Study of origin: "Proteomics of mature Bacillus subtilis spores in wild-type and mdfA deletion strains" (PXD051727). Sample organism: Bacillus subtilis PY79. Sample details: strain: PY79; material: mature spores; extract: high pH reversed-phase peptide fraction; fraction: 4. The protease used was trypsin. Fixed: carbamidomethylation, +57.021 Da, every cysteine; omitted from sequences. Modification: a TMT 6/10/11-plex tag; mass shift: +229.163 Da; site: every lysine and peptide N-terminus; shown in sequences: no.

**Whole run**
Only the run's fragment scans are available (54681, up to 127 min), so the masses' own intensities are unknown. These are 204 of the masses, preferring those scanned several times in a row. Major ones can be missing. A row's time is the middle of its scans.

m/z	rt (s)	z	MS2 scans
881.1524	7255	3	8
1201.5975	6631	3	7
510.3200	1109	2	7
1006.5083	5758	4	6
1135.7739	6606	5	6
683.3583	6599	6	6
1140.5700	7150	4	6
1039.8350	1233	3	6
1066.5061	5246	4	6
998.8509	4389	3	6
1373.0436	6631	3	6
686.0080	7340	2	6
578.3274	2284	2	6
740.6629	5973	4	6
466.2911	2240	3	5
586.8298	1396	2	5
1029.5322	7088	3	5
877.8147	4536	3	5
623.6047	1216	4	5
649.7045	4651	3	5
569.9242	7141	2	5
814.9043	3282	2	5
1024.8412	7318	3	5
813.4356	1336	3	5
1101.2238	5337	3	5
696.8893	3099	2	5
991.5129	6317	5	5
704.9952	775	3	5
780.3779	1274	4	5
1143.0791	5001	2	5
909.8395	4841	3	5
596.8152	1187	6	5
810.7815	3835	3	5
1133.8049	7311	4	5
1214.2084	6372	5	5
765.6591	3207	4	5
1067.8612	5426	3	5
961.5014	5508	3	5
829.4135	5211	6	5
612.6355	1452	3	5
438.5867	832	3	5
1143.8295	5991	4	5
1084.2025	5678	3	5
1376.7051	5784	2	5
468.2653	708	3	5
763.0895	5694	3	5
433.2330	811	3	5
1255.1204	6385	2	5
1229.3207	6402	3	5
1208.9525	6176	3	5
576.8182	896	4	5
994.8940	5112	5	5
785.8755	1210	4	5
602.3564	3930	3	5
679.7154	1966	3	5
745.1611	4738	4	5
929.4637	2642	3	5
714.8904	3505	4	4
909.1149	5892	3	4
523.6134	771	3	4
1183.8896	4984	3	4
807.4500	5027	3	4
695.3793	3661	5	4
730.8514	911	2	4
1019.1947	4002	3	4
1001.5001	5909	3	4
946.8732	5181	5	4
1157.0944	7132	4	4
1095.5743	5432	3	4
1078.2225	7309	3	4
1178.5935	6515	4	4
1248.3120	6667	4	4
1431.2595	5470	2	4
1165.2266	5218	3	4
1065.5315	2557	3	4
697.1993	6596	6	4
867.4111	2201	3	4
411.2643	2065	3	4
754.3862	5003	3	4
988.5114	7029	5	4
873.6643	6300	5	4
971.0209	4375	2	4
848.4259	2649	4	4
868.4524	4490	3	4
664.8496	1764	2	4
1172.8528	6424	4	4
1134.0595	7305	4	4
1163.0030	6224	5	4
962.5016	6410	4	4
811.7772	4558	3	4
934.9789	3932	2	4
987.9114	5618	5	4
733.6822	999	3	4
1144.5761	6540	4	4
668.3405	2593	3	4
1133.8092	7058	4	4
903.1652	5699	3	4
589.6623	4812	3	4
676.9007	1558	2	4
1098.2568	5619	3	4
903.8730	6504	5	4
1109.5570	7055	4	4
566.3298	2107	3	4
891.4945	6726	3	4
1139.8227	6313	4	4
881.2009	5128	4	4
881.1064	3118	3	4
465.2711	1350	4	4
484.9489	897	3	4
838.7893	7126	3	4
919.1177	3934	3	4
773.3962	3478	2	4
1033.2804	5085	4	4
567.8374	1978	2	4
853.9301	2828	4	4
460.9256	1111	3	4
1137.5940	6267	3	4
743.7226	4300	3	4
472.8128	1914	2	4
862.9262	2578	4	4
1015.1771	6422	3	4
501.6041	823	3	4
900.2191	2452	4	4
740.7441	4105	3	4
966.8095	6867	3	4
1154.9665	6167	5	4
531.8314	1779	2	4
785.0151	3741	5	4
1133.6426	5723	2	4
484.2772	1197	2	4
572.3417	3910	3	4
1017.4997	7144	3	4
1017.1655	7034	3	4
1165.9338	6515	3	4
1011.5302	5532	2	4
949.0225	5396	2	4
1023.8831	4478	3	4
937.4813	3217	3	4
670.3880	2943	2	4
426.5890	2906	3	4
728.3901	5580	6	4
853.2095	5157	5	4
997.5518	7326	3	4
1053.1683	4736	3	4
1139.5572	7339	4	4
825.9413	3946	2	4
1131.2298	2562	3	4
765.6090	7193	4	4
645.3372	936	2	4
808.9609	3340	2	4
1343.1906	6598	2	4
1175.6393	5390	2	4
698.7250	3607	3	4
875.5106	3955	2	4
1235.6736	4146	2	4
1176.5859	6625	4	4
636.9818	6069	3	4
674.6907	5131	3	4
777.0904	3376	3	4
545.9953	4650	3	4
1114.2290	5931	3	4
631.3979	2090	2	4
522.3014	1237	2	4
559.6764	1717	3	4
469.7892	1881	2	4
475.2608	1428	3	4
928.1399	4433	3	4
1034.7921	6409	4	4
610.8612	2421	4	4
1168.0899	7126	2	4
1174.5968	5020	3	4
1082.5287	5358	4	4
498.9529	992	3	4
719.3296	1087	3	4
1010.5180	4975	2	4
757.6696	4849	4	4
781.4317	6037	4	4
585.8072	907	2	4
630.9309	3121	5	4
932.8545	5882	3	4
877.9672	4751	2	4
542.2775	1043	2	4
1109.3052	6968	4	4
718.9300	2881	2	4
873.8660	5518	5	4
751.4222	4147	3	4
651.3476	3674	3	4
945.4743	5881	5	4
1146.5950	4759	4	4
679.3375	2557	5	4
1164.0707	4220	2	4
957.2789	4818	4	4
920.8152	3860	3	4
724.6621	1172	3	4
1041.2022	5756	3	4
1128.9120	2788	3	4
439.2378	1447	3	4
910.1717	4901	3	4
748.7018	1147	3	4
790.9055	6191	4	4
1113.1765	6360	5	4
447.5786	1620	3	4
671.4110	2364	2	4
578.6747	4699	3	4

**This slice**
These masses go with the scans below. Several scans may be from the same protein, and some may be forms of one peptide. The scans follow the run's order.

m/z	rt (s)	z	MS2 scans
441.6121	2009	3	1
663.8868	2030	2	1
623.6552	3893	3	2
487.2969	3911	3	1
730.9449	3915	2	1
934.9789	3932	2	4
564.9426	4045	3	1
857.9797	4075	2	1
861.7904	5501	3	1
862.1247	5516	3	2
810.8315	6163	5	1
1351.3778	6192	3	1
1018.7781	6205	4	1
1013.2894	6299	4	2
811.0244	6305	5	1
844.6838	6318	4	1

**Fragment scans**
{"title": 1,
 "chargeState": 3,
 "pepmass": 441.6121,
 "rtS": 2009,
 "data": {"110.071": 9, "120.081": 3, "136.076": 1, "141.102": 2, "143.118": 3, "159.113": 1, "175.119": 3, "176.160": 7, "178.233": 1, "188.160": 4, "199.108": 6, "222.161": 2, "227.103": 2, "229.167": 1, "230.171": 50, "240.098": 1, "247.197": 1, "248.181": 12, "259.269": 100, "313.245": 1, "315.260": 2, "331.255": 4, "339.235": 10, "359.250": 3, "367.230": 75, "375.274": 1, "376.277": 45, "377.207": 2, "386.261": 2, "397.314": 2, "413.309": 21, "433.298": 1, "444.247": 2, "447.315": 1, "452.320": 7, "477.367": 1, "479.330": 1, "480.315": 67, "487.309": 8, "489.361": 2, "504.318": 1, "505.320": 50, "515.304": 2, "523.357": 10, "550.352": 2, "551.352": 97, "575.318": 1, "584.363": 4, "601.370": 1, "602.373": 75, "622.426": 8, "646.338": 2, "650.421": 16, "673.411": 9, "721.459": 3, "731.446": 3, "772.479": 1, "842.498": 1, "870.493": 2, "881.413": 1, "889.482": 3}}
Fragment assignments: imm H 110.071; int. PE-CO 199.108; int. PE 227.103; intact tag 230.171; a1 339.235; y1-NH3 359.250; b1 367.230; y1 376.277; a2 452.320; b2 480.315; y2-H2O 487.309; y2 505.320; a3 523.357; b3 551.352; y3-H2O 584.363; y3 602.373; a4 622.426; b4 650.421; y4 673.411; b5 721.459; y5 772.479
Candidate: HLAVAPEK
Estimated probability: 0.99
Source protein: Intracellular iron chaperone frataxin (fra, Q797E6)

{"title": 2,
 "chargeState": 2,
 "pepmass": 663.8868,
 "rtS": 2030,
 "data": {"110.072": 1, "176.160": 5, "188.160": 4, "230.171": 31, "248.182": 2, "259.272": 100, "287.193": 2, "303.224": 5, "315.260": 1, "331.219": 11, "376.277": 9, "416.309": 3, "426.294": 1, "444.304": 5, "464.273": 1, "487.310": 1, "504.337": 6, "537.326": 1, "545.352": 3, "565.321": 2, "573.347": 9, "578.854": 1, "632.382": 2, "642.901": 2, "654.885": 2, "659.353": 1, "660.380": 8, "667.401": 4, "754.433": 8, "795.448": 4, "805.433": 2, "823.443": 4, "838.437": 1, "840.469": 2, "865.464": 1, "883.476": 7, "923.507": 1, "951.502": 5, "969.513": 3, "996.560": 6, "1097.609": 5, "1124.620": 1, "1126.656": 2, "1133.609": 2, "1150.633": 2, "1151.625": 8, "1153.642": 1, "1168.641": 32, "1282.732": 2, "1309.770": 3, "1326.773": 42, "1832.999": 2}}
Fragment assignments: intact tag 230.171; a1 303.224; b1 331.219; y1 376.277; a2 416.309; b2-H2O 426.294; b2 444.304; y2-NH3 487.310; y2 504.337; a3 545.352; b3 573.347; a4 632.382; precursor-H2O++ 654.885; b4 660.380; y3 667.401; y4 754.433; a5 795.448; b5-H2O 805.433; b5 823.443; y5-H2O 865.464; y5 883.476; a6 923.507; b6 951.502; y6 996.560; precursor 1326.773
Candidate: TIESYQK
Estimated probability: 0.99
Source protein: Uncharacterized protein YojO (yojO, O31849)

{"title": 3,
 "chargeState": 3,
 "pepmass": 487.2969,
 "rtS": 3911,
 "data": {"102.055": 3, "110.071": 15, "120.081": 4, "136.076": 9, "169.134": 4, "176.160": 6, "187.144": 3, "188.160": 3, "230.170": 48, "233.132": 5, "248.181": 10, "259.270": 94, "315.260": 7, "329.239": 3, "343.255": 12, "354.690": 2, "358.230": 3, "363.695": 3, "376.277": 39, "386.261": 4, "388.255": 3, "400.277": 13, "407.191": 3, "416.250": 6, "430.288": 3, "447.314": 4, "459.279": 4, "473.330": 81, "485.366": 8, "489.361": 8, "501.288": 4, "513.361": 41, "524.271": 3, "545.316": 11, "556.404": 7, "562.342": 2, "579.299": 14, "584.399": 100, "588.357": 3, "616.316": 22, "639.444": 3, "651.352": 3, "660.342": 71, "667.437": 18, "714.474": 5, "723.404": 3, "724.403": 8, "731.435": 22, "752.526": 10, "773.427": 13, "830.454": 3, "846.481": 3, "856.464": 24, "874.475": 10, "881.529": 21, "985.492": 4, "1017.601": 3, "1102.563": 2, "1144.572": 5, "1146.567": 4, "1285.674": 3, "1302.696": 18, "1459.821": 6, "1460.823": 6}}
Fragment assignments: intact tag 230.170; a1 315.260; b1 343.255; y1 376.277; b2 430.288; y2 473.330; b3 545.316; b4 660.342; b5 773.427; a6 846.481; b6-H2O 856.464; b6 874.475
Candidate: LSDDITLPK
Estimated probability: 0.99
Source protein: Uncharacterized protein YojO (yojO, O31849)

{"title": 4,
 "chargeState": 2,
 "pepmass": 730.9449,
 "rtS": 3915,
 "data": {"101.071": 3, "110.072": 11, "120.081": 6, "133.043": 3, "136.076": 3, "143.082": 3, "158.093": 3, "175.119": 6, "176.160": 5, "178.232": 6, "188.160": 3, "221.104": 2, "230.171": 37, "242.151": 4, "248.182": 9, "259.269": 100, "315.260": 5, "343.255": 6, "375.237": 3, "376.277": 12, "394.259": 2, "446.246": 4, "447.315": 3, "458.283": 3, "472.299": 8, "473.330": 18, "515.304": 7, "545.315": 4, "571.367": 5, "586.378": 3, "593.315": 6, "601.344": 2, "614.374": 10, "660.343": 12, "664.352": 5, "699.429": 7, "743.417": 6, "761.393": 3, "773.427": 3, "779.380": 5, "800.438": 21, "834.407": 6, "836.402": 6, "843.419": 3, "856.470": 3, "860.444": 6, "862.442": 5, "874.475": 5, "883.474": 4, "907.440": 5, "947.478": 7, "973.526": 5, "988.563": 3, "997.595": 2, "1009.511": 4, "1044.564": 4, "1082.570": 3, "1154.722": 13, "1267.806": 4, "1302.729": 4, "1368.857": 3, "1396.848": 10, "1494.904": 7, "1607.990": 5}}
Fragment assignments: intact tag 230.171; a1 315.260; b1 343.255; y1 376.277; y2 473.330; b3 545.315; b4 660.343; b5 773.427; b6-H2O 856.470; b6 874.475
Candidate: LSDDITLPK with an M+1 precursor
Estimated probability: 0.90
Source protein: Uncharacterized protein YojO (yojO, O31849)

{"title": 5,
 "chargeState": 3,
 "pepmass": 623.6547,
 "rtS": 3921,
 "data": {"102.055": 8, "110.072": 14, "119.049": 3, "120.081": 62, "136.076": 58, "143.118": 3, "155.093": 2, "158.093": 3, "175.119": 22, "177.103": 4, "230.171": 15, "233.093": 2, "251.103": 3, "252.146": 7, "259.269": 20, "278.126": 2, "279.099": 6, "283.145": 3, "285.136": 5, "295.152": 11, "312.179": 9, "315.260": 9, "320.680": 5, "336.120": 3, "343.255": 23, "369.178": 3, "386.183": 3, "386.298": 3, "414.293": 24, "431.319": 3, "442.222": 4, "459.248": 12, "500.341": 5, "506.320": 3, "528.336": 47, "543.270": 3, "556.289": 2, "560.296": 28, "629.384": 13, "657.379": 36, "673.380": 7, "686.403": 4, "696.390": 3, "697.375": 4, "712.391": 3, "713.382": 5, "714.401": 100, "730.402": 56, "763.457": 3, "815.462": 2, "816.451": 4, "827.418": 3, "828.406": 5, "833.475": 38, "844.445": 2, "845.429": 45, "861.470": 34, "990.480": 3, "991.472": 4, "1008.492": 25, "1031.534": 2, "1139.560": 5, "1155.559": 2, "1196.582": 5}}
Fragment assignments: imm E 102.055; imm H 110.072; imm F 120.081; imm Y 136.076; y1-NH3 158.093; y1 175.119; intact tag 230.171; int. YD-CO 251.103; int. YD 279.099; int. FH 285.136; y2-NH3 295.152; y2 312.179; a1 315.260; int. YDG 336.120; b1 343.255; int. TFH 386.183; a2 386.298; b2 414.293; y3-NH3 442.222; y3 459.248; a3 500.341; b3 528.336; y4-NH3 543.270; y4 560.296; a4 629.384; b4 657.379; y5 673.380; a5 686.403; b5-H2O 696.390; b5-NH3 697.375; y6-H2O 712.391; y6-NH3 713.382; b5 714.401; y6 730.402; y7-H2O 827.418; y7-NH3 828.406; a6 833.475; b6-NH3 844.445; y7 845.429; b6 861.470; y8-H2O 990.480; y8-NH3 991.472; y8 1008.492; b8 1139.560; y9 1155.559; b9 1196.582
Candidate: LANEGFYDGLTFHR
Estimated probability: 0.99
Source protein: Peptidyl-prolyl cis-trans isomerase B (ppiB, P35137)

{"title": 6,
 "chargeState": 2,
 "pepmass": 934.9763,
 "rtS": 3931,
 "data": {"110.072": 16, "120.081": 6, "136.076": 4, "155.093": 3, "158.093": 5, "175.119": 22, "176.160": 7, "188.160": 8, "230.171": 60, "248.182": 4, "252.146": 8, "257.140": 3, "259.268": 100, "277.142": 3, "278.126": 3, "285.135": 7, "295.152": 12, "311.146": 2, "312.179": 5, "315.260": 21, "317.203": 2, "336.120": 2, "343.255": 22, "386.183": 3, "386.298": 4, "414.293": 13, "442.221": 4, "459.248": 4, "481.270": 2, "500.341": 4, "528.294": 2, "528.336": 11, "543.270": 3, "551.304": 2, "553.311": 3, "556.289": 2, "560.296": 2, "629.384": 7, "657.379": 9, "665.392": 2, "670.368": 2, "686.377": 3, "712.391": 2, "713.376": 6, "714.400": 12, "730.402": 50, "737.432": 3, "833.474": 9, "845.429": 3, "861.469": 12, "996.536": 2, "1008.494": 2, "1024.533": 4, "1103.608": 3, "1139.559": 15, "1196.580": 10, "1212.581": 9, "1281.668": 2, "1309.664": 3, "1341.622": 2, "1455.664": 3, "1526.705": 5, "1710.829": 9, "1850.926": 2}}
The same neutral mass as scan 5, at another charge and at about the same time. Shared peaks include scan 5's b9, y1, y2, y3, y4, y6, y7 and y8.
Fragment assignments: imm H 110.072; imm F 120.081; imm Y 136.076; y1-NH3 158.093; y1 175.119; intact tag 230.171; int. FH-CO 257.140; int. FH 285.135; y2-NH3 295.152; y2 312.179; a1 315.260; int. YDG 336.120; b1 343.255; int. TFH 386.183; a2 386.298; b2 414.293; y3-NH3 442.221; y3 459.248; a3 500.341; b3 528.336; y4-NH3 543.270; y4 560.296; a4 629.384; b4 657.379; y6-H2O 712.391; y6-NH3 713.376; b5 714.400; y6 730.402; a6 833.474; y7 845.429; b6 861.469; a7 996.536; y8 1008.494; b7 1024.533; b8 1139.559; b9 1196.580; y10 1212.581; a10 1281.668; b10 1309.664; y11 1341.622; y12 1455.664; y13 1526.705
Candidate: LANEGFYDGLTFHR
Estimated probability: 0.99
Source protein: Peptidyl-prolyl cis-trans isomerase B (ppiB, P35137)

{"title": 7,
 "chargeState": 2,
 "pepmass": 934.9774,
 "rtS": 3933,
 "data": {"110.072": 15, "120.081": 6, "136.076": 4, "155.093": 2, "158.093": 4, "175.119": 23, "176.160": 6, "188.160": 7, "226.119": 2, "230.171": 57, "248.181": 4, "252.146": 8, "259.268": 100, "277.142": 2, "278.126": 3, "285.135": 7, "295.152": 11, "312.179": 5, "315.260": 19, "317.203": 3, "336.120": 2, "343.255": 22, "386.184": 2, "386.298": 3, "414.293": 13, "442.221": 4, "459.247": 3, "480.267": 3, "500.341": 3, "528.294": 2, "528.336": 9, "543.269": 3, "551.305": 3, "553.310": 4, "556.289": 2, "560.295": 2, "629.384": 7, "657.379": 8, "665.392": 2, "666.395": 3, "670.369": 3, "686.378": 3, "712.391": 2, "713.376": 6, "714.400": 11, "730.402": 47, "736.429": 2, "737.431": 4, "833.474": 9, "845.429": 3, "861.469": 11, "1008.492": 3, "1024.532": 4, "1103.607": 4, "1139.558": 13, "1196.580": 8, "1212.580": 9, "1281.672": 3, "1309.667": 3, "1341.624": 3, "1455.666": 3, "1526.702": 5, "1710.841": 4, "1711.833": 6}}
Same neutral mass as scan 5, in a different charge state and at about the same time. The peaks in common include scan 5's b9, y1, y2, y3, y4, y6, y7 and y8.
Fragment assignments: imm H 110.072; imm F 120.081; imm Y 136.076; y1-NH3 158.093; y1 175.119; intact tag 230.171; int. FH 285.135; y2-NH3 295.152; y2 312.179; a1 315.260; int. YDG 336.120; b1 343.255; int. TFH 386.184; a2 386.298; b2 414.293; y3-NH3 442.221; y3 459.247; a3 500.341; b3 528.336; y4-NH3 543.269; y4 560.295; a4 629.384; b4 657.379; y6-H2O 712.391; y6-NH3 713.376; b5 714.400; y6 730.402; a6 833.474; y7 845.429; b6 861.469; y8 1008.492; b7 1024.532; b8 1139.558; b9 1196.580; y10 1212.580; a10 1281.672; b10 1309.667; y11 1341.624; y12 1455.666; y13 1526.702
Candidate: LANEGFYDGLTFHR
Estimated probability: 0.99
Source protein: Peptidyl-prolyl cis-trans isomerase B (ppiB, P35137)

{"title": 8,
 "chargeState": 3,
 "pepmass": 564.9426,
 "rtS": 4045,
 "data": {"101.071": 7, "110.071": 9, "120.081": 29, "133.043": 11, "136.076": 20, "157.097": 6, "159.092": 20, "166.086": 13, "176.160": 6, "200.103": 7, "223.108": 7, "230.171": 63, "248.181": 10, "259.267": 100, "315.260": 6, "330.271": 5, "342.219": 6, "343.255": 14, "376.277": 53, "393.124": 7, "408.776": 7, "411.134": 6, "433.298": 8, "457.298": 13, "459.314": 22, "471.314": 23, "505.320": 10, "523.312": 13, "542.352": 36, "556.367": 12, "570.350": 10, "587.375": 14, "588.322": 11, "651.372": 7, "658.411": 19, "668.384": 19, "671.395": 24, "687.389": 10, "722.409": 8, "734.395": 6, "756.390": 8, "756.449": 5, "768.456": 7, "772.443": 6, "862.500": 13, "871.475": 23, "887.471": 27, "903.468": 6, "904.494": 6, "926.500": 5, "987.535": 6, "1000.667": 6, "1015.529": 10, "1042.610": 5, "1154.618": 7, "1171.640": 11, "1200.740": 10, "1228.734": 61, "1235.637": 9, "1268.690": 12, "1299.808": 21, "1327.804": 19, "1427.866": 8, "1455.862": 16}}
Fragment assignments: none made
Candidate: unknown

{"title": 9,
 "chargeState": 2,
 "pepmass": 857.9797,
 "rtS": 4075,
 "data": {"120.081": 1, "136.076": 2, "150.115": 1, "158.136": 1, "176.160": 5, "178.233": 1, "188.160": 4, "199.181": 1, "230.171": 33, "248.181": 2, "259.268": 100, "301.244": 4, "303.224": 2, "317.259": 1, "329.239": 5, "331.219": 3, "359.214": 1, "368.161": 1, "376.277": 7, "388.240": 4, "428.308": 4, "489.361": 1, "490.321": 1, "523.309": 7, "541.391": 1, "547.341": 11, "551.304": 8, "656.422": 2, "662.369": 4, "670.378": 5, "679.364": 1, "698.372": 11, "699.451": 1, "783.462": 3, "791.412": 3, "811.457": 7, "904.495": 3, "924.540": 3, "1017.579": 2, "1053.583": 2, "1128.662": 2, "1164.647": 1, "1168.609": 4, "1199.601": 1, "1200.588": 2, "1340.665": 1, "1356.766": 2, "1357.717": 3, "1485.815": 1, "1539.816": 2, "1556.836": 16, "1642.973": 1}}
Fragment assignments: imm F 120.081; imm Y 136.076; intact tag 230.171; a1 303.224; b1 331.219; int. GYF 368.161; y1 376.277; b2 388.240; y2 490.321; a3 523.309; y3 547.341; b3 551.304; y4 662.369; a4 670.378; b4 698.372; a5 783.462; y5 791.412; b5 811.457; y6 904.495; b6 924.540; y7 1017.579; b7 1053.583; y8 1164.647; b8 1168.609
Candidate: TGYFLLEDGNK
Estimated probability: 0.90
Source protein: Peptidyl-prolyl cis-trans isomerase B (ppiB, P35137)

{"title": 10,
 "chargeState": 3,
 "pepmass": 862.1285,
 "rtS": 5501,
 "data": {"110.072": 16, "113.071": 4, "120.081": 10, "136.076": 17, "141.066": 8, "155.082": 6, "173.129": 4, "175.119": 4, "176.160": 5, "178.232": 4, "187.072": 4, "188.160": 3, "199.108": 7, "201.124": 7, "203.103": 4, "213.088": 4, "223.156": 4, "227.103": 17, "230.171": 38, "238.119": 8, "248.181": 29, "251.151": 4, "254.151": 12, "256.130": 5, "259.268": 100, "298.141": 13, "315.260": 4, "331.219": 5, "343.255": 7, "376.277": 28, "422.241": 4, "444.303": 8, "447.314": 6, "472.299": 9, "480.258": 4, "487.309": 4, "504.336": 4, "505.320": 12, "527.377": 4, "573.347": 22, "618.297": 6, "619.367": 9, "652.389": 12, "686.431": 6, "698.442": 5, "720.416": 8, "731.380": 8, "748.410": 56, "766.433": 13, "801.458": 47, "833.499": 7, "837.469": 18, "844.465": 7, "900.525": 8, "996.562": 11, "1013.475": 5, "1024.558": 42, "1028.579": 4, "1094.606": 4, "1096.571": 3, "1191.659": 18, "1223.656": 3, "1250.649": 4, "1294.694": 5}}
Fragment assignments: imm F 120.081; imm Y 136.076; intact tag 230.171; int. PGT-H2O 238.119; int. PGT 256.130; int. PEA 298.141; a1 315.260; b1 343.255; y1 376.277; a2 444.303; b2 472.299; y2-H2O 487.309; y2 505.320; b3 619.367; y3 652.389; a4 720.416; b4 748.410; y4 766.433; y5 837.469; a6 996.562; b6 1024.558; y8 1094.606; y9 1191.659; b8 1250.649
Candidate: IEFELYPEAAPGTVANFEK with an M+1 precursor
Estimated probability: 0.99
Source protein: Peptidyl-prolyl cis-trans isomerase B (ppiB, P35137)

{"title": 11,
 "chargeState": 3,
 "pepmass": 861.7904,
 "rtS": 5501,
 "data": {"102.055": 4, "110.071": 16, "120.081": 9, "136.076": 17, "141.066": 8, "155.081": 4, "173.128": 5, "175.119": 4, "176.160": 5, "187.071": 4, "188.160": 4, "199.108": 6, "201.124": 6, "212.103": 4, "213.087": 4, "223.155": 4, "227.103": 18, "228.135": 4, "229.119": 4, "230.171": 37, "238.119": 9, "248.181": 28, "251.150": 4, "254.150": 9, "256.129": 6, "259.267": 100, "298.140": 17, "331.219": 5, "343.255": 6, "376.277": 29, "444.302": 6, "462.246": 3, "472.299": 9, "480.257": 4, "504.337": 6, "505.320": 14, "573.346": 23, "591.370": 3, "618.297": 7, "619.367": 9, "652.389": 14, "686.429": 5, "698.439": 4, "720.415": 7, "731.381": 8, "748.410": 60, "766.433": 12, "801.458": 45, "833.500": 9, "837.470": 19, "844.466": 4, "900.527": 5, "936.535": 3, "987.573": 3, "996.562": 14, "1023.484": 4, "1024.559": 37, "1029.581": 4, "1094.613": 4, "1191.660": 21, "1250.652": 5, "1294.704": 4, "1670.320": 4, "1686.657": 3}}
Fragment assignments: imm E 102.055; imm F 120.081; imm Y 136.076; intact tag 230.171; int. PGT-H2O 238.119; int. PGT 256.129; int. PEA 298.140; b1 343.255; y1 376.277; a2 444.302; b2 472.299; y2 505.320; a3 591.370; b3 619.367; y3 652.389; a4 720.415; b4 748.410; y4 766.433; y5 837.470; y6 936.535; a6 996.562; b6 1024.559; y8 1094.613; y9 1191.660; b8 1250.652
Candidate: IEFELYPEAAPGTVANFEK
Estimated probability: 0.90
Source protein: Peptidyl-prolyl cis-trans isomerase B (ppiB, P35137)

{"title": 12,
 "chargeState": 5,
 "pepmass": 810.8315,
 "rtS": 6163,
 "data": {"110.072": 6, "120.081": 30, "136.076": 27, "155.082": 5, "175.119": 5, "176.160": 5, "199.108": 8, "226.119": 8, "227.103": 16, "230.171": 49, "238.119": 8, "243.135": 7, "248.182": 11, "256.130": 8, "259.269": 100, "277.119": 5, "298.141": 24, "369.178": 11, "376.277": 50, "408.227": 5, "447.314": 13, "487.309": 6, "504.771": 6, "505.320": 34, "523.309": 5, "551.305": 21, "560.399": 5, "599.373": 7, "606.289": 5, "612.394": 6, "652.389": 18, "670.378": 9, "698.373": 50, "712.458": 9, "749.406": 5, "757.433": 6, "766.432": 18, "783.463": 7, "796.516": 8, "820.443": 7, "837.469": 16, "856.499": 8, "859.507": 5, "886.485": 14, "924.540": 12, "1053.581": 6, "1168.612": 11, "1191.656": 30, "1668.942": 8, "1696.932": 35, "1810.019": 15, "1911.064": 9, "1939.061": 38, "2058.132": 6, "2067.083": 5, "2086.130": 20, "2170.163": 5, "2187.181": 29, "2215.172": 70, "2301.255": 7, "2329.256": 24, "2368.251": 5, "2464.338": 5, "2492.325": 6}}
Against scan 11, this peptide measures about 1466.77 Da heavier. The peaks in common include that scan's y1, y2, y3, y4, y5 and y9. Shifted by that mass: scan 11's b1 to 1810.019 (b12 here), b2 to 1939.061 (b13 here), b3 to 2086.130 (b14 here), b4 to 2215.172 (b15 here).
Fragment assignments: imm F 120.081; imm Y 136.076; int. PG 155.082; int. PE-CO 199.108; int. APG 226.119; int. PE 227.103; intact tag 230.171; int. PGT-H2O 238.119; int. LE 243.135; int. PGT 256.130; int. EF 277.119; int. PEA 298.141; int. PEAA 369.178; y1 376.277; y2-H2O 487.309; y2 505.320; a3 523.309; b3 551.305; y3 652.389; a4 670.378; b4 698.373; y4-NH3 749.406; y4 766.432; y5-NH3 820.443; y5 837.469; b6 924.540; b7 1053.581; b8 1168.612; y9 1191.656; a11 1668.942; b11 1696.932; b12 1810.019; a13 1911.064; b13 1939.061; a14 2058.132; b14 2086.130; a15 2187.181; b15 2215.172
Candidate: TGYFLLEDGNKIEFELYPEAAPGTVANFEK
Estimated probability: 0.99
Source protein: Peptidyl-prolyl cis-trans isomerase B (ppiB, P35137)

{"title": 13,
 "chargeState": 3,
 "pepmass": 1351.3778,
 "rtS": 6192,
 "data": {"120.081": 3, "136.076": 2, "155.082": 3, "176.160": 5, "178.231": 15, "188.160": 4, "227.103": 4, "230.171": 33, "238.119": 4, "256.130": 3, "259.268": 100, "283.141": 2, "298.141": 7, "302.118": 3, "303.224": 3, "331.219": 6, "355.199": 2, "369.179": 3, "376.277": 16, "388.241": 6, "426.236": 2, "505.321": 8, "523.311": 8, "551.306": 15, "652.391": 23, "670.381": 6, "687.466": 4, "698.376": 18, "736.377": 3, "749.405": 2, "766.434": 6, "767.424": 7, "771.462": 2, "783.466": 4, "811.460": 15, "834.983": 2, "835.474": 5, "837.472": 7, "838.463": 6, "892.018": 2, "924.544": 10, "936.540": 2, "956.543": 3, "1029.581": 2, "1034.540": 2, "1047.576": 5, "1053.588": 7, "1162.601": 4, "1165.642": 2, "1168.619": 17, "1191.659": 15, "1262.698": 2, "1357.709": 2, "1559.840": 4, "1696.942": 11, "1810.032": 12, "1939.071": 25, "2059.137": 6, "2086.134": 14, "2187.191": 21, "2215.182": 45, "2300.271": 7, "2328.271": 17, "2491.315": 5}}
Fragment assignments: imm F 120.081; imm Y 136.076; int. PG 155.082; int. PE 227.103; intact tag 230.171; int. PGT-H2O 238.119; int. PGT 256.130; int. PEA 298.141; a1 303.224; b1 331.219; int. PGTV 355.199; int. PEAA 369.179; y1 376.277; b2 388.241; int. PGTVA 426.236; y2 505.321; a3 523.311; b3 551.306; y3 652.391; a4 670.381; b4 698.376; y4-NH3 749.405; y4 766.434; a5 783.466; b5 811.460; y5 837.472; b6 924.544; y6 936.540; b7 1053.588; b8 1168.619; y9 1191.659; y10 1262.698; y13 1559.840; b11 1696.942; b12 1810.032; b13 1939.071; b14 2086.134; a15 2187.191; b15 2215.182; a16 2300.271; b16 2328.271; b17 2491.315
Candidate: TGYFLLEDGNKIEFELYPEAAPGTVANFEK with an M+2 precursor
Estimated probability: 0.99
Source protein: Peptidyl-prolyl cis-trans isomerase B (ppiB, P35137)

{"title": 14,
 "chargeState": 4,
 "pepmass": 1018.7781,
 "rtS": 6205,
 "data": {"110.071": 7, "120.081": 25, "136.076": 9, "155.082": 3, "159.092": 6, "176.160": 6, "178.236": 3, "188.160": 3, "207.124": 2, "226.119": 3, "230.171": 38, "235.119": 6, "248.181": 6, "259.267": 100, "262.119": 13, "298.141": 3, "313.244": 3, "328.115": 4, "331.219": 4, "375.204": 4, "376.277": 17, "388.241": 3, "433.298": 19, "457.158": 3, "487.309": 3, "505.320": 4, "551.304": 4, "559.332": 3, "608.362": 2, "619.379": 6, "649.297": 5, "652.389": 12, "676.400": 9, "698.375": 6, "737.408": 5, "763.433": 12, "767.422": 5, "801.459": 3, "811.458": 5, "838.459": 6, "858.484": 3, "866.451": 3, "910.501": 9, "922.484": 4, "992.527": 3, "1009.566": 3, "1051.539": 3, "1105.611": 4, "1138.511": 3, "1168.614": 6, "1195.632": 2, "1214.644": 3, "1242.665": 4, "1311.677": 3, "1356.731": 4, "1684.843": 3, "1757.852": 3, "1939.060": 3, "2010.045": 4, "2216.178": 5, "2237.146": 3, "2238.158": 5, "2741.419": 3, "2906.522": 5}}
Fragment assignments: imm F 120.081; imm Y 136.076; int. APG 226.119; intact tag 230.171; int. PEA 298.141; b1 331.219; y4-NH3++ 375.204; y1 376.277; b2 388.241; y2-H2O 487.309; y2 505.320; b3 551.304; y3 652.389; b4 698.375; b5 811.458; b8 1168.614; b13 1939.060; b15 2237.146; b15 isotope 2238.158
Candidate: TGYFLLEDGNKIEFELYPEAAPGTVANFEK, carrying a sodium ion in place of a proton (+21.982 Da) at an undetermined site
Estimated probability: 0.40
Not ruled out: another sequence or form (confidence 0.60)
Source protein: Peptidyl-prolyl cis-trans isomerase B (ppiB, P35137), if the peptide is right

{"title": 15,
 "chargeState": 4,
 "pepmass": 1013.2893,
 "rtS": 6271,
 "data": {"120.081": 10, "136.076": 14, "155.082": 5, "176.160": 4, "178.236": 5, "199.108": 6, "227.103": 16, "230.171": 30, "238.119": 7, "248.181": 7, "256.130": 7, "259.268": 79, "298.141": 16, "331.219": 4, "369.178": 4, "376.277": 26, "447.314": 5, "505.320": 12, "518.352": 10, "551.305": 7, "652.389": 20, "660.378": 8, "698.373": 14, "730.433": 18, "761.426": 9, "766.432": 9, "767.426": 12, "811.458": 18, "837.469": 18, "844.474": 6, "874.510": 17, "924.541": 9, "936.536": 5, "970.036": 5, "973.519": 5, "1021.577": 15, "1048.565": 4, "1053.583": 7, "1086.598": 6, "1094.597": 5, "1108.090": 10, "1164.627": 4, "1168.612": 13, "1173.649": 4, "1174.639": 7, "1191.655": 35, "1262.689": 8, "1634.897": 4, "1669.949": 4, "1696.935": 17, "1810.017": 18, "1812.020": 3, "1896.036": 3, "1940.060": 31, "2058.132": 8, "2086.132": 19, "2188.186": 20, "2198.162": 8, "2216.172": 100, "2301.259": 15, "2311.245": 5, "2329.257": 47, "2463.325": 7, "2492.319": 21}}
The same neutral mass as scan 12, at another charge, but 2 min later. The peaks in common include that scan's b12, b14, y1, y2, y3, y4, y5 and y9.
Fragment assignments: imm F 120.081; imm Y 136.076; intact tag 230.171; int. PGT-H2O 238.119; int. PGT 256.130; int. PEA 298.141; b1 331.219; int. PEAA 369.178; y1 376.277; y2 505.320; b3 551.305; y3 652.389; b4 698.373; y4 766.432; b5 811.458; y5 837.469; b6 924.541; y6 936.536; b13++ 970.036; b7 1053.583; b15++ 1108.090; b16++ 1164.627; b8 1168.612; y9-H2O 1173.649; y9-NH3 1174.639; y9 1191.655; y10 1262.689; b11 1696.935; b12 1810.017; a14 2058.132; b14 2086.132; b15-NH3 2198.162; b16-NH3 2311.245
Candidate: TGYFLLEDGNKIEFELYPEAAPGTVANFEK
Estimated probability: 0.99
Source protein: Peptidyl-prolyl cis-trans isomerase B (ppiB, P35137)
Probable co-eluting peptide: TITDTLFSTAM(ox)ETFM(ox)LENPDAAK, 3+, precursor 1013.17. Ions: y2 447.314; y3 518.352; b4 660.378; y5 730.433; b5 761.426; y6 844.474; b6 874.510; y7 973.519; b7 1021.577; y8 1086.598

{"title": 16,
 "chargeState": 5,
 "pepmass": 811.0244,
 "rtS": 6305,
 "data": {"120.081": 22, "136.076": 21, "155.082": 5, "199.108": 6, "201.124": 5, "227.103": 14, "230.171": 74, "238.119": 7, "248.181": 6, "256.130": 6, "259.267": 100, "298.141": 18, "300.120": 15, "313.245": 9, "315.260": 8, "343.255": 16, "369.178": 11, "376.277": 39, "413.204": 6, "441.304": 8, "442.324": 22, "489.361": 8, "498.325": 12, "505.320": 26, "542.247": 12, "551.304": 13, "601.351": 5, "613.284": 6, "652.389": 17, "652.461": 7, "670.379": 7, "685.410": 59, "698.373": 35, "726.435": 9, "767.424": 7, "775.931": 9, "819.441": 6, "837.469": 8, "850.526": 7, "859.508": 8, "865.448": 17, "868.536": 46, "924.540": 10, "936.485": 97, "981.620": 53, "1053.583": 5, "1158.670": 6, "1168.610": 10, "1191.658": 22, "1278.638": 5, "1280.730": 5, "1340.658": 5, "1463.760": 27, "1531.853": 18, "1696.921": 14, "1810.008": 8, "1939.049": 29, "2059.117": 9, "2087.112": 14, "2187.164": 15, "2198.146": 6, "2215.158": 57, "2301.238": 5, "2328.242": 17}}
Fragment assignments: imm F 120.081; imm Y 136.076; intact tag 230.171; int. PGT-H2O 238.119; int. PGT 256.130; int. PEA 298.141; int. PEAA 369.178; y1 376.277; y2 505.320; b3 551.304; y3 652.389; a4 670.379; b4 698.373; y5 837.469; b6 924.540; b7 1053.583; b8 1168.610; y9 1191.658; b11 1696.921; b12 1810.008; b13 1939.049; a15 2187.164; b15-NH3 2198.146; b15 2215.158; b16 2328.242
Candidate: TGYFLLEDGNKIEFELYPEAAPGTVANFEK with an M+1 precursor
Estimated probability: 0.40
Not ruled out: TGYFLLEDGN(deam)KIEFELYPEAAPGTVANFEK (confidence 0.20); another sequence or form (confidence 0.40)
Source protein: Peptidyl-prolyl cis-trans isomerase B (ppiB, P35137), if the peptide is right

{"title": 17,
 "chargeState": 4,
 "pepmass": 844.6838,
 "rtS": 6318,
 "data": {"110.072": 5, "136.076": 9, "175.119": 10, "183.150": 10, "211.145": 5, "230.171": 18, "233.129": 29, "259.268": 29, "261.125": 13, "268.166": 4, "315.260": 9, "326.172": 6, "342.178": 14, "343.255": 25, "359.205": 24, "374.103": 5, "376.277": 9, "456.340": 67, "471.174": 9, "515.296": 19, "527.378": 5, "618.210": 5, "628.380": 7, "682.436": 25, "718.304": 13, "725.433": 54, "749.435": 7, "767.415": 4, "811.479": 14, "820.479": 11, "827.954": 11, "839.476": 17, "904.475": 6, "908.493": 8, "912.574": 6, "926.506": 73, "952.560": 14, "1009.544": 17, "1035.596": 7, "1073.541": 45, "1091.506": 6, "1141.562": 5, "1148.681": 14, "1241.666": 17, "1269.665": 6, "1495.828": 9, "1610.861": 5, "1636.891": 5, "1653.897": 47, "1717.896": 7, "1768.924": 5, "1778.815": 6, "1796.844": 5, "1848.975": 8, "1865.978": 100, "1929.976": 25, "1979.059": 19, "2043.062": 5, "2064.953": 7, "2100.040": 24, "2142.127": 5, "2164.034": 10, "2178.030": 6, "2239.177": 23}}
Fragment assignments: none made
Candidate: no peptide assigned

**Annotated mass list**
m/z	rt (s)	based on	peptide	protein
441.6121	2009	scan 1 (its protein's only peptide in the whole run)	HLAVAPEK	fra (rests on one peptide)
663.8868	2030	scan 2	TIESYQK	yojO
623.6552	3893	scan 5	LANEGFYDGLTFHR	ppiB
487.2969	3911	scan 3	LSDDITLPK	yojO
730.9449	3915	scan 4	LSDDITLPK with an M+1 precursor	yojO
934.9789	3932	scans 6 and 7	LANEGFYDGLTFHR	ppiB
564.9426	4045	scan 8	unlabelled	-
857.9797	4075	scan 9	TGYFLLEDGNK	ppiB
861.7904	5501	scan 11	IEFELYPEAAPGTVANFEK	ppiB
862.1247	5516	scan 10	IEFELYPEAAPGTVANFEK with an M+1 precursor	ppiB
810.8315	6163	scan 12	TGYFLLEDGNKIEFELYPEAAPGTVANFEK	ppiB
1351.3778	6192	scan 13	TGYFLLEDGNKIEFELYPEAAPGTVANFEK with an M+2 precursor	ppiB
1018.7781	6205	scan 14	TGYFLLEDGNKIEFELYPEAAPGTVANFEK plus a sodium ion in place of a proton (+21.982 Da), site not determined (only a guess)	ppiB, if the peptide is right
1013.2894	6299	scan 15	TGYFLLEDGNKIEFELYPEAAPGTVANFEK	ppiB
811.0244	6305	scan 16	TGYFLLEDGNKIEFELYPEAAPGTVANFEK with an M+1 precursor (only a guess)	ppiB, if the peptide is right
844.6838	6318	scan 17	unlabelled	-

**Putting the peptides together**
- Scans 2, 3 and 4: 2 peptides of Uncharacterized protein YojO (yojO, O31849). These scans cover residues 254-262 and 383-389 of its 638 residues.
- Scans 5, 6, 7, 9, 10, 11, 12, 13 and 15: 4 peptides of Peptidyl-prolyl cis-trans isomerase B (ppiB, P35137). These scans cover residues 3-46 of its 143 residues. Scans 14 and 16 may belong here too.